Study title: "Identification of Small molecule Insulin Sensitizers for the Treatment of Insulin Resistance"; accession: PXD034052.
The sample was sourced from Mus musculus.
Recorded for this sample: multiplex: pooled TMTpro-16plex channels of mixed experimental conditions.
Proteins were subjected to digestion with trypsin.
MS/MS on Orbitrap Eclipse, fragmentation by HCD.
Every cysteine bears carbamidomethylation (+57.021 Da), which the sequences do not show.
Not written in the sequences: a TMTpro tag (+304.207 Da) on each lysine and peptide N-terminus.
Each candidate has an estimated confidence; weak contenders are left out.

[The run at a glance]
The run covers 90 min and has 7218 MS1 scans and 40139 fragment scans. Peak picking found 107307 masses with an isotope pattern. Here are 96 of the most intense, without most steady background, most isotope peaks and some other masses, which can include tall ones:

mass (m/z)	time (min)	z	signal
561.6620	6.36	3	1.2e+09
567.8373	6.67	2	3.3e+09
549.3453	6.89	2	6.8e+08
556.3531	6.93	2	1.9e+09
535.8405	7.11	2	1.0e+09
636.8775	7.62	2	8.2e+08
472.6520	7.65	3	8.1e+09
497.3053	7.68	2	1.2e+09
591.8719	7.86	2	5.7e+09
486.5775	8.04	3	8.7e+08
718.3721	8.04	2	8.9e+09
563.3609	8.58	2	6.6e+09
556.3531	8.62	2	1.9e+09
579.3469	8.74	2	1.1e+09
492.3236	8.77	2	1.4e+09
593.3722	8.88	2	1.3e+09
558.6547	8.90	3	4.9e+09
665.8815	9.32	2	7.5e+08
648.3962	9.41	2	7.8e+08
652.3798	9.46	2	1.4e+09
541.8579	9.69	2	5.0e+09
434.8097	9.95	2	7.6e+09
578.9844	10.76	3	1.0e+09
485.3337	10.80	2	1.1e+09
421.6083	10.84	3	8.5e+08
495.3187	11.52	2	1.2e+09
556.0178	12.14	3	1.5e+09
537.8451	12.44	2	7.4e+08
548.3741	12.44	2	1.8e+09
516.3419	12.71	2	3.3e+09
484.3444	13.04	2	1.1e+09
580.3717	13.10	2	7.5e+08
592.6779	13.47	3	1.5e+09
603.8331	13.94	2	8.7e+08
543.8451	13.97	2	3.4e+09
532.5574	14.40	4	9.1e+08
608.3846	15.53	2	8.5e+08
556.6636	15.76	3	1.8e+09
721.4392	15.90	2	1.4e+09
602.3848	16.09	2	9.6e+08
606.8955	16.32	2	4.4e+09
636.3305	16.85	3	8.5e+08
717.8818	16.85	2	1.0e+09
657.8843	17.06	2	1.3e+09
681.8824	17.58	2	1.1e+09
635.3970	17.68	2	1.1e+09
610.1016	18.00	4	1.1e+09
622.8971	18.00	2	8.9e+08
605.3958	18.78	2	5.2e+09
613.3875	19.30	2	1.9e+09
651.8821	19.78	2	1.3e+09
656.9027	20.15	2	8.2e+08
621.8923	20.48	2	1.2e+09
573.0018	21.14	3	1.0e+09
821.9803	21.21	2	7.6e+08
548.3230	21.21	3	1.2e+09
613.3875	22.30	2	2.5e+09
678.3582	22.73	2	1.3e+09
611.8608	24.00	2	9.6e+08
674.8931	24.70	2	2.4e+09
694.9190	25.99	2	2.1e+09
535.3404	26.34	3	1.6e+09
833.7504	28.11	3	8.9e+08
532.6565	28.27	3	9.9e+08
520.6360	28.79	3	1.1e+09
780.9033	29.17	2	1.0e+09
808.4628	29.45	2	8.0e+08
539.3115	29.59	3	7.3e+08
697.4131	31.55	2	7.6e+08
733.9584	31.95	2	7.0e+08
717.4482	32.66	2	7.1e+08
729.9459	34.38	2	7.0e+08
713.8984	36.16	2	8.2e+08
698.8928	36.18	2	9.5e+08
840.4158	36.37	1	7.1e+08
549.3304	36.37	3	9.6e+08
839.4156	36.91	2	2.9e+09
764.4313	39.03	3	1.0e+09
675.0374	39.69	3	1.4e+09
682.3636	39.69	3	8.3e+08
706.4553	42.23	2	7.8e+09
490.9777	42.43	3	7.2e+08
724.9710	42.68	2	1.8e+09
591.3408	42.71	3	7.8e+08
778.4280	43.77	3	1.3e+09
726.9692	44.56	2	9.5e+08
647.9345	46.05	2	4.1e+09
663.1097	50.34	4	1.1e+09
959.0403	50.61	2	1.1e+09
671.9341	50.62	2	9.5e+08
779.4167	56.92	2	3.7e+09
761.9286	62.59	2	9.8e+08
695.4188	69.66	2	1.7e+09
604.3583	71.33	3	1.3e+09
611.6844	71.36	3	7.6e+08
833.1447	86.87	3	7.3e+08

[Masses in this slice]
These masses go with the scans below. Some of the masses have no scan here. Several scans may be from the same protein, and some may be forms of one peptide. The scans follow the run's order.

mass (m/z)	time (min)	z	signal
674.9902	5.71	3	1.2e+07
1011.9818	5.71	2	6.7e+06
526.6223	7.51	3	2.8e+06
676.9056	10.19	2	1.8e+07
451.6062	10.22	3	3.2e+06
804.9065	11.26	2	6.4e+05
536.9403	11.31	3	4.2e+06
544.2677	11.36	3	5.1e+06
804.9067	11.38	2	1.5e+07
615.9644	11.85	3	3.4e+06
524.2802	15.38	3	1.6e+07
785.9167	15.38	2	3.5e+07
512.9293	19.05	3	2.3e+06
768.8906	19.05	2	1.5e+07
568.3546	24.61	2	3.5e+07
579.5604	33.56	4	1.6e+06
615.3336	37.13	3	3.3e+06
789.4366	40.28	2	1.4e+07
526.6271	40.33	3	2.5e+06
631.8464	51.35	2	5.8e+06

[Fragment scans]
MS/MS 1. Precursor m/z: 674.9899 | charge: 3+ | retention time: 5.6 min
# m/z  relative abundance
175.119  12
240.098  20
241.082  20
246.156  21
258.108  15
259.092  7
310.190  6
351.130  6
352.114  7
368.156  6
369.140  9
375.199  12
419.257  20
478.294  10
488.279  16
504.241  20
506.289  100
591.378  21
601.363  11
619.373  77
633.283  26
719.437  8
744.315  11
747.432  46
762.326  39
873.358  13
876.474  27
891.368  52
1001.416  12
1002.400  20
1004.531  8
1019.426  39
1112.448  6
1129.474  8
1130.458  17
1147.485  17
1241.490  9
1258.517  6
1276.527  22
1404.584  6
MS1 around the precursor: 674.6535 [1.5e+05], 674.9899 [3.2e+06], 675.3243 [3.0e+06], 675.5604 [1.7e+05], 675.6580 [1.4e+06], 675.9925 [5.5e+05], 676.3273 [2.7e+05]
Assigned peaks:
| m/z | ion |
|---|---|
| 175.119 | y(1) |
| 246.156 | y(2) |
| 375.199 | y(3) |
| 504.241 | y(4) |
| 633.283 | y(5) |
| 762.326 | y(6) |
| 891.368 | y(7) |
| 1019.426 | y(8) |
| 1147.485 | y(9) |
| 1276.527 | y(10) |
| 1404.584 | y(11) |
| 419.257 | b(1) |
| 506.289 | b(2) |
| 619.373 | b(3) |
| 747.432 | b(4) |
| 876.474 | b(5) |
| 1004.531 | b(6) |
| 744.315 | y(6)-H2O |
| 873.358 | y(7)-H2O |
| 1001.416 | y(8)-H2O |
| 1002.400 | y(8)-NH3 |
| 1129.474 | y(9)-H2O |
| 1130.458 | y(9)-NH3 |
| 1258.517 | y(10)-H2O |
| 488.279 | b(2)-H2O |
| 601.363 | b(3)-H2O |
| 478.294 | a(2) |
| 591.378 | a(3) |
| 719.437 | a(4) |
| 240.098 | int QE-H2O |
| 241.082 | int EE-H2O |
| 258.108 | int QE |
| 259.092 | int EE |
Best hit: NSLQEQQEEEEEAR (0.99)
From: Myosin-10 (Myh10, Q61879)

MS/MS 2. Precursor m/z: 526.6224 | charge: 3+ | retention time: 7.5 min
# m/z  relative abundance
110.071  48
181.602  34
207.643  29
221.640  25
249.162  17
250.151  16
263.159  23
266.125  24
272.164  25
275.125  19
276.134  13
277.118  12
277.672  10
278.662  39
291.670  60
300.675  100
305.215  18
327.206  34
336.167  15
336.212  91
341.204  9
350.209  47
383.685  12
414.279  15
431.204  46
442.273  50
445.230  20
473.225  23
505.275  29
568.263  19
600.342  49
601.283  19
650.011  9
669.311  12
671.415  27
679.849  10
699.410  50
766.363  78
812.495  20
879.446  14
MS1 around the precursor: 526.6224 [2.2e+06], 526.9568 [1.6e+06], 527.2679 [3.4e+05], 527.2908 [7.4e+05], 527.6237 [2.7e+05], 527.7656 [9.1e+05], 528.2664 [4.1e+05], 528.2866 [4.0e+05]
Assigned peaks:
| m/z | ion |
|---|---|
| 431.204 | y(3) |
| 568.263 | y(4) |
| 669.311 | y(5) |
| 766.363 | y(6) |
| 383.685 | y(6)++ |
| 879.446 | y(7) |
| 442.273 | b(1) |
| 221.640 | b(1)++ |
| 272.164 | b(2)++ |
| 600.342 | b(3) |
| 300.675 | b(3)++ |
| 699.410 | b(4) |
| 350.209 | b(4)++ |
| 812.495 | b(5) |
| 276.134 | y(2)-H2O |
| 277.118 | y(2)-NH3 |
| 263.159 | b(2)-H2O++ |
| 291.670 | b(3)-H2O++ |
| 341.204 | b(4)-H2O++ |
| 414.279 | a(1) |
| 671.415 | a(4) |
| 266.125 | int HQ |
| 275.125 | int HH |
| 336.167 | int PTH |
| 473.225 | int PTHH |
| 601.283 | int PTHHQ |
| 110.071 | H immonium |
| 305.215 | intact tag |
Best hit: HTGVIPTHHQF (0.99)
From: Sorbin and SH3 domain-containing protein 1 (Sorbs1, Q62417)

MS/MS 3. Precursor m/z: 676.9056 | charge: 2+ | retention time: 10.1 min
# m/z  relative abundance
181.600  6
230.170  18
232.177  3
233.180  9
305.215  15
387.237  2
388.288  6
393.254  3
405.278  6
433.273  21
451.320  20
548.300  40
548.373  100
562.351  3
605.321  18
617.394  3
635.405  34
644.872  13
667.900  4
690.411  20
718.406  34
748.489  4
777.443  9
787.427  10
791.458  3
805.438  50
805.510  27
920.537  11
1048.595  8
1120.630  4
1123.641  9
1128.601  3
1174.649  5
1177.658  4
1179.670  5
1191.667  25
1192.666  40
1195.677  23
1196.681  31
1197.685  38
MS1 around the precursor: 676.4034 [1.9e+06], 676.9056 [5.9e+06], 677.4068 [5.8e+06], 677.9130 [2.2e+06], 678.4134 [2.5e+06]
Assigned peaks:
| m/z | ion |
|---|---|
| 451.320 | y(1) |
| 548.373 | y(2) |
| 635.405 | y(3) |
| 748.489 | y(4) |
| 805.510 | y(5) |
| 920.537 | y(6) |
| 433.273 | b(1) |
| 548.300 | b(2) |
| 605.321 | b(3) |
| 718.406 | b(4) |
| 805.438 | b(5) |
| 617.394 | y(3)-H2O |
| 787.427 | b(5)-H2O |
| 405.278 | a(1) |
| 690.411 | a(4) |
| 777.443 | a(5) |
| 667.900 | parent-H2O++ |
| 305.215 | intact tag |
Best hit: QDGLSPK (0.99)
From: SH3 and PX domain-containing protein 2B (Sh3pxd2b, A2AAY5)

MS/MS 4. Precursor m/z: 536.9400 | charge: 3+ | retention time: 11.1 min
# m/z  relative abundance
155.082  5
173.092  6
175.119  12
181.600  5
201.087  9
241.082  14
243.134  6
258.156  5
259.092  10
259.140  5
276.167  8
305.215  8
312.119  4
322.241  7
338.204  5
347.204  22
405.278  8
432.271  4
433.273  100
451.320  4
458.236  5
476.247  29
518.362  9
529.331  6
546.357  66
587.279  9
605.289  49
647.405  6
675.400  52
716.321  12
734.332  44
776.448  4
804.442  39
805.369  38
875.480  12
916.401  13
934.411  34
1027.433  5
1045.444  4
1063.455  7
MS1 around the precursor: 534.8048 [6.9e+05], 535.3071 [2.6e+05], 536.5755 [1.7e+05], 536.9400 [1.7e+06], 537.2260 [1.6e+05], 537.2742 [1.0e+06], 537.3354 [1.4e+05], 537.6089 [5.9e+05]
Assigned peaks:
| m/z | ion |
|---|---|
| 175.119 | y(1) |
| 276.167 | y(2) |
| 347.204 | y(3) |
| 476.247 | y(4) |
| 605.289 | y(5) |
| 734.332 | y(6) |
| 805.369 | y(7) |
| 934.411 | y(8) |
| 1063.455 | y(9) |
| 433.273 | b(1) |
| 546.357 | b(2) |
| 675.400 | b(3) |
| 804.442 | b(4) |
| 875.480 | b(5) |
| 258.156 | y(2)-H2O |
| 259.140 | y(2)-NH3 |
| 458.236 | y(4)-H2O |
| 587.279 | y(5)-H2O |
| 716.321 | y(6)-H2O |
| 916.401 | y(8)-H2O |
| 1045.444 | y(9)-H2O |
| 529.331 | b(2)-NH3 |
| 405.278 | a(1) |
| 518.362 | a(2) |
| 647.405 | a(3) |
| 776.448 | a(4) |
| 155.082 | int AT-H2O |
| 173.092 | int AT |
| 201.087 | int EA |
| 241.082 | int EE-H2O |
| 243.134 | int LE |
| 259.092 | int EE |
| 305.215 | intact tag |
Best hit: QLEEAEEEATR (0.99)
From: Myosin-10 (Myh10, Q61879)

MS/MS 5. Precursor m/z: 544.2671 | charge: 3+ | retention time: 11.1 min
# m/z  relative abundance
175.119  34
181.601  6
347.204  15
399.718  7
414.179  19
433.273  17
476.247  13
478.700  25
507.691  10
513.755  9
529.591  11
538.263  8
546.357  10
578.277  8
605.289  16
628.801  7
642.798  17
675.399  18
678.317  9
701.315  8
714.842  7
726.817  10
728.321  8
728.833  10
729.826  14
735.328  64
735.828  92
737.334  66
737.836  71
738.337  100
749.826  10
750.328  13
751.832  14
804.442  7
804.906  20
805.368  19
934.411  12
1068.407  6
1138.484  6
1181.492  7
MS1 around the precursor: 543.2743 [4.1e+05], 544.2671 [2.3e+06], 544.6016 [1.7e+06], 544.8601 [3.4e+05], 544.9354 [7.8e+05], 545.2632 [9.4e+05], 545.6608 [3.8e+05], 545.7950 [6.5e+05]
Against scan 4, the neutral mass is about 21.98 Da heavier. Recurring here: that scan's b(1), b(2), b(3), b(4), y(1), y(3), y(4) and y(5).
Assigned peaks:
| m/z | ion |
|---|---|
| 175.119 | y(1) |
| 347.204 | y(3) |
| 476.247 | y(4) |
| 605.289 | y(5) |
| 414.179 | y(7)++ |
| 478.700 | y(8)++ |
| 433.273 | b(1) |
| 546.357 | b(2) |
| 675.399 | b(3) |
| 804.442 | b(4) |
| 1068.407 | y(9)-NH3 |
| 1181.492 | y(10)-NH3 |
| 538.263 | parent-H2O+++ |
Best hit: QLEEAEEEATR plus a sodium ion in place of a proton (+21.982 Da), site not determined (0.90)
From: Myosin-10 (Myh10, Q61879)

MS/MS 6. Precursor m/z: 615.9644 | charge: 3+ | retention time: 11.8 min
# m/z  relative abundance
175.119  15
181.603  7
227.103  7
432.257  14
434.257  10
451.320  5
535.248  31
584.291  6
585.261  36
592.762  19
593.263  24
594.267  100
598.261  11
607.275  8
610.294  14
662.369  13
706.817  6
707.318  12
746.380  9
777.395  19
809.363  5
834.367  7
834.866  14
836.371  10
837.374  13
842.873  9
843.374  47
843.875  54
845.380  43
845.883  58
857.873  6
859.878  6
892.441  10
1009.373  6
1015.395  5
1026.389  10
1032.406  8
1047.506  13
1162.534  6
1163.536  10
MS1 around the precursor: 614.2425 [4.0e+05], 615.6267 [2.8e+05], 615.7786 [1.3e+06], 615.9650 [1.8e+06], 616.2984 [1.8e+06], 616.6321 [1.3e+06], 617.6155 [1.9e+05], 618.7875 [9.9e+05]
Assigned peaks:
| m/z | ion |
|---|---|
| 175.119 | y(1) |
| 432.257 | y(4) |
| 746.380 | y(7) |
| 535.248 | y(10)++ |
| 592.762 | y(11)++ |
| 706.817 | y(13)++ |
| 434.257 | b(1) |
| 662.369 | b(3) |
| 777.395 | b(4) |
| 610.294 | parent-NH3+++ |
| 593.263 | y(11)++ iso1 |
Best hit: ELDDATEANEGLSR plus a sodium ion in place of a proton (+21.982 Da), site not determined (0.40)
From: Myosin-10 (Myh10, Q61879), if the peptide is right

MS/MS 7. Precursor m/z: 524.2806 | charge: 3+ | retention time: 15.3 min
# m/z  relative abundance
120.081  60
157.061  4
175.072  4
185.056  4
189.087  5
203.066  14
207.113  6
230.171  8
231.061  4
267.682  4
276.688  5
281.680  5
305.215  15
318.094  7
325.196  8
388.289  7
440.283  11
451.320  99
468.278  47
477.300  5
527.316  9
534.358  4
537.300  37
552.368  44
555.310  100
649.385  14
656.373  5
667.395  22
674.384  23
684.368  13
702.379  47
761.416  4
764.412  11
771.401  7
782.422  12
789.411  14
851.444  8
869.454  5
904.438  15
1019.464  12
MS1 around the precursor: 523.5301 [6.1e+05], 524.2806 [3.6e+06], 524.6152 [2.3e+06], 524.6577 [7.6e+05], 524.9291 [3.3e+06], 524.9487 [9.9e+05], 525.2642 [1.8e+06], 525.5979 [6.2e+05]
Assigned peaks:
| m/z | ion |
|---|---|
| 451.320 | y(1) |
| 552.368 | y(2) |
| 276.688 | y(2)++ |
| 667.395 | y(3) |
| 782.422 | y(4) |
| 869.454 | y(5) |
| 468.278 | b(1) |
| 555.310 | b(2) |
| 702.379 | b(3) |
| 789.411 | b(4) |
| 904.438 | b(5) |
| 1019.464 | b(6) |
| 534.358 | y(2)-H2O |
| 267.682 | y(2)-H2O++ |
| 649.385 | y(3)-H2O |
| 325.196 | y(3)-H2O++ |
| 764.412 | y(4)-H2O |
| 851.444 | y(5)-H2O |
| 537.300 | b(2)-H2O |
| 684.368 | b(3)-H2O |
| 771.401 | b(4)-H2O |
| 440.283 | a(1) |
| 527.316 | a(2) |
| 674.384 | a(3) |
| 761.416 | a(4) |
| 175.072 | int SD-CO |
| 185.056 | int SD-H2O |
| 203.066 | int SD |
| 231.061 | int DD |
| 318.094 | int SDD |
| 120.081 | F immonium |
| 305.215 | intact tag |
Best hit: YSFSDDTK (0.99)
From: Sorbin and SH3 domain-containing protein 1 (Sorbs1, Q62417)

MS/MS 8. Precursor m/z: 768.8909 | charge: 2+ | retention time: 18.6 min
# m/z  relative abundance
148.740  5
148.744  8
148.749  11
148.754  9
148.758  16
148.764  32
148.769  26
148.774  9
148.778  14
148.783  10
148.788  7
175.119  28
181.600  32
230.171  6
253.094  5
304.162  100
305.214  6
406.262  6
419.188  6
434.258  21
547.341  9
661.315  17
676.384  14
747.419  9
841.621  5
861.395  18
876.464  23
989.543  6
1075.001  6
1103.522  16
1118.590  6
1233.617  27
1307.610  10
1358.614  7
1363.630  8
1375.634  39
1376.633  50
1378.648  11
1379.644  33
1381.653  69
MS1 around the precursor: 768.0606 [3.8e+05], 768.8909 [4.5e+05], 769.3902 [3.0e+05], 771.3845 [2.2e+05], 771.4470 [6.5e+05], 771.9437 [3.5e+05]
Assigned peaks:
| m/z | ion |
|---|---|
| 175.119 | y(1) |
| 304.162 | y(2) |
| 419.188 | y(3) |
| 661.315 | y(5) |
| 861.395 | y(7) |
| 1103.522 | y(9) |
| 434.258 | b(1) |
| 547.341 | b(2) |
| 676.384 | b(3) |
| 747.419 | b(4) |
| 876.464 | b(5) |
| 989.543 | b(6) |
| 1118.590 | b(7) |
| 1233.617 | b(8) |
| 406.262 | a(1) |
| 305.214 | intact tag |
Best hit: ELEAELEDER (0.99)
From: Myosin-10 (Myh10, Q61879)

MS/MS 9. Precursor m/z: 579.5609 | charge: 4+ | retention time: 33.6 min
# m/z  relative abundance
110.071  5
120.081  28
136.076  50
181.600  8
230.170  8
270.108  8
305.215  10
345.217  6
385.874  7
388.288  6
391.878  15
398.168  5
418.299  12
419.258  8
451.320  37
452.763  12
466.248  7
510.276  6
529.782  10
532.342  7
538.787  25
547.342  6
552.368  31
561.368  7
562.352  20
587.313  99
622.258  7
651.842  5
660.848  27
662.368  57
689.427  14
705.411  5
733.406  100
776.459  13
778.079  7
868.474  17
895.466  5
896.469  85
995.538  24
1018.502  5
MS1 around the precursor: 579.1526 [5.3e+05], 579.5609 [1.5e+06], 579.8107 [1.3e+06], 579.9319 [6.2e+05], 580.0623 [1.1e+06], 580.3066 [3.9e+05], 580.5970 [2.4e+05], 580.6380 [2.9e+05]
Assigned peaks:
| m/z | ion |
|---|---|
| 451.320 | y(1) |
| 552.368 | y(2) |
| 689.427 | y(3) |
| 345.217 | y(3)++ |
| 776.459 | y(4) |
| 452.763 | y(6)++ |
| 510.276 | y(7)++ |
| 538.787 | y(8)++ |
| 587.313 | y(9)++ |
| 391.878 | y(9)+++ |
| 660.848 | y(10)++ |
| 418.299 | b(1) |
| 547.342 | b(2) |
| 662.368 | b(3) |
| 733.406 | b(4) |
| 896.469 | b(5) |
| 995.538 | b(6) |
| 529.782 | y(8)-H2O++ |
| 651.842 | y(10)-H2O++ |
| 705.411 | a(4) |
| 868.474 | a(5) |
| 270.108 | int PGD |
| 398.168 | int PGDGA |
| 110.071 | H immonium |
| 120.081 | F immonium |
| 136.076 | Y immonium |
| 305.215 | intact tag |
Best hit: LEDAYVFPGDGASHTK (0.99)
From: DNA-directed RNA polymerase III subunit RPC8 (Polr3h, Q9D2C6)

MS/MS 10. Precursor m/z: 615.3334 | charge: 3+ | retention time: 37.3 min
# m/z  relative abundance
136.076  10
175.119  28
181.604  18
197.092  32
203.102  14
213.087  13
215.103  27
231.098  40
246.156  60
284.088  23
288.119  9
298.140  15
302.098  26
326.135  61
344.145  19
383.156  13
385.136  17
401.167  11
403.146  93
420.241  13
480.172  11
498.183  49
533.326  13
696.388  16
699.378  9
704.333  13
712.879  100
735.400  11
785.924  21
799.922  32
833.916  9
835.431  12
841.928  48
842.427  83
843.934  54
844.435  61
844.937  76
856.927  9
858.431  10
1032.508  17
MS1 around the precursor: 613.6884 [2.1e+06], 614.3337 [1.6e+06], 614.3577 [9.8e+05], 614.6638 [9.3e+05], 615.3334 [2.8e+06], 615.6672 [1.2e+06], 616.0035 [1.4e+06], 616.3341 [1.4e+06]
Assigned peaks:
| m/z | ion |
|---|---|
| 175.119 | y(1) |
| 246.156 | y(2) |
| 712.879 | y(12)++ |
| 420.241 | b(1) |
| 533.326 | b(2) |
| 696.388 | b(3) |
| 704.333 | y(6)-NH3 |
| 1032.508 | y(9)-NH3 |
| 136.076 | Y immonium |
Best hit: DLYVSIQPVQEAR and a sodium ion in place of a proton (+21.982 Da), position not fixed by the fragments (0.35)
From: RNA 3'-terminal phosphate cyclase (RtcA, Q9D7H3), if the peptide is right

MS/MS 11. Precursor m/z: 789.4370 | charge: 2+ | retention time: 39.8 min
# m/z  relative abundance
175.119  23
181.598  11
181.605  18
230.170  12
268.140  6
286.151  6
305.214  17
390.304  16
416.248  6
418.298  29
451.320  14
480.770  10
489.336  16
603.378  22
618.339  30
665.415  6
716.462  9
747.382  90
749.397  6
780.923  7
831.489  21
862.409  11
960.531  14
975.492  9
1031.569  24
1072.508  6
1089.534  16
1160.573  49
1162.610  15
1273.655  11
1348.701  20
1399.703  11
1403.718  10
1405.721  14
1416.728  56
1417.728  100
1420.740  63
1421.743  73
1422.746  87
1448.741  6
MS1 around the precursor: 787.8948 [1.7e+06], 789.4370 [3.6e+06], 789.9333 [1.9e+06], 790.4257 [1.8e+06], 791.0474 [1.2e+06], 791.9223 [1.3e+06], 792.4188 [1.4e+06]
Assigned peaks:
| m/z | ion |
|---|---|
| 175.119 | y(1) |
| 618.339 | y(5) |
| 747.382 | y(6) |
| 862.409 | y(7) |
| 975.492 | y(8) |
| 1089.534 | y(9) |
| 1160.573 | y(10) |
| 418.298 | b(1) |
| 489.336 | b(2) |
| 603.378 | b(3) |
| 716.462 | b(4) |
| 831.489 | b(5) |
| 960.531 | b(6) |
| 1031.569 | b(7) |
| 1162.610 | b(8) |
| 286.151 | y(2)-NH3 |
| 1072.508 | y(9)-NH3 |
| 390.304 | a(1) |
| 780.923 | parent-NH3++ |
| 305.214 | intact tag |
Best hit: LANIDEAMLQR (0.99)
From: Arginine--tRNA ligase, cytoplasmic (Rars1, Q9D0I9)

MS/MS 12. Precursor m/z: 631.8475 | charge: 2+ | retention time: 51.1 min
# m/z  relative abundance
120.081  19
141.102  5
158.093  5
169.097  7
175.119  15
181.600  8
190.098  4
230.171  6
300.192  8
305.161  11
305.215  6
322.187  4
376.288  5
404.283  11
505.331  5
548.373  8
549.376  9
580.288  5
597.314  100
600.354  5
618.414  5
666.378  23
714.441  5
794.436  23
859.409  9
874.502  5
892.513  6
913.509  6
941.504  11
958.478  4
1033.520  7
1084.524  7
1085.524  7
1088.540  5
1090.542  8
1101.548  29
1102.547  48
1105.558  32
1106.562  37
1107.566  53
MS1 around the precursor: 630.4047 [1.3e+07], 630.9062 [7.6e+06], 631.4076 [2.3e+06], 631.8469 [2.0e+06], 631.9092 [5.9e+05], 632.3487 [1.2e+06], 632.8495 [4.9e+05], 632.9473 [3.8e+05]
Assigned peaks:
| m/z | ion |
|---|---|
| 175.119 | y(1) |
| 322.187 | y(2) |
| 597.314 | y(5) |
| 859.409 | y(7) |
| 404.283 | b(1) |
| 666.378 | b(3) |
| 794.436 | b(5) |
| 941.504 | b(6) |
| 158.093 | y(1)-NH3 |
| 305.161 | y(2)-NH3 |
| 580.288 | y(5)-NH3 |
| 376.288 | a(1) |
| 913.509 | a(6) |
| 120.081 | F immonium |
| 305.215 | intact tag |
Best hit: VFDAGFFR (0.98)
From: Disks large-associated protein 5 (Dlgap5, Q8K4R9)

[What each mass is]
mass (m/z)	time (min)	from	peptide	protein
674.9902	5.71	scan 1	NSLQEQQEEEEEAR	Myh10
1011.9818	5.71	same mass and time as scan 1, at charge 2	NSLQEQQEEEEEAR	Myh10
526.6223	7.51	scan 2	HTGVIPTHHQF	Sorbs1
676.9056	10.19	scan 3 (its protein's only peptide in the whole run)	QDGLSPK	Sh3pxd2b (rests on one peptide)
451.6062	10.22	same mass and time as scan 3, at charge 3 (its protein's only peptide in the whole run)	QDGLSPK	Sh3pxd2b (rests on one peptide)
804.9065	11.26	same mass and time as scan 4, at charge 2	QLEEAEEEATR	Myh10
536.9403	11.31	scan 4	QLEEAEEEATR	Myh10
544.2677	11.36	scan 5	QLEEAEEEATR + a sodium ion in place of a proton (+21.982 Da) (site open)	Myh10
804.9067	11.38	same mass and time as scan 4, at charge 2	QLEEAEEEATR	Myh10
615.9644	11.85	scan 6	ELDDATEANEGLSR plus a sodium ion in place of a proton (+21.982 Da), site not determined (only a guess)	Myh10, if the peptide is right
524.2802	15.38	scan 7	YSFSDDTK	Sorbs1
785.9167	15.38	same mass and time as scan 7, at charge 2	YSFSDDTK	Sorbs1
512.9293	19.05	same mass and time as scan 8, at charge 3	ELEAELEDER	Myh10
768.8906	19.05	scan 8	ELEAELEDER	Myh10
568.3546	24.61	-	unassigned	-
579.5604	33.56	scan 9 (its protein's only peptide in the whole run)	LEDAYVFPGDGASHTK	Polr3h (rests on one peptide)
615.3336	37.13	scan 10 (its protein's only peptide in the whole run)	DLYVSIQPVQEAR with a sodium ion in place of a proton (+21.982 Da) (unlocalised) (only a guess)	RtcA, if the peptide is right (rests on one peptide)
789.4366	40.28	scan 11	LANIDEAMLQR	Rars1
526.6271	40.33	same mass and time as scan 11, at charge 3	LANIDEAMLQR	Rars1
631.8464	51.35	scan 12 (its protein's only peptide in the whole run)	VFDAGFFR	Dlgap5 (rests on one peptide)

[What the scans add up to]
- Scans 1, 4, 5 and 8: 3 peptides of Myosin-10 (Myh10, Q61879). These scans cover residues 1346-1359, 1600-1609 and 1885-1895 of its 1976 residues. Scan 6 may belong here too.
- Scans 2 and 7: 2 peptides of Sorbin and SH3 domain-containing protein 1 (Sorbs1, Q62417). These scans cover residues 253-260 and 1017-1027 of its 1290 residues.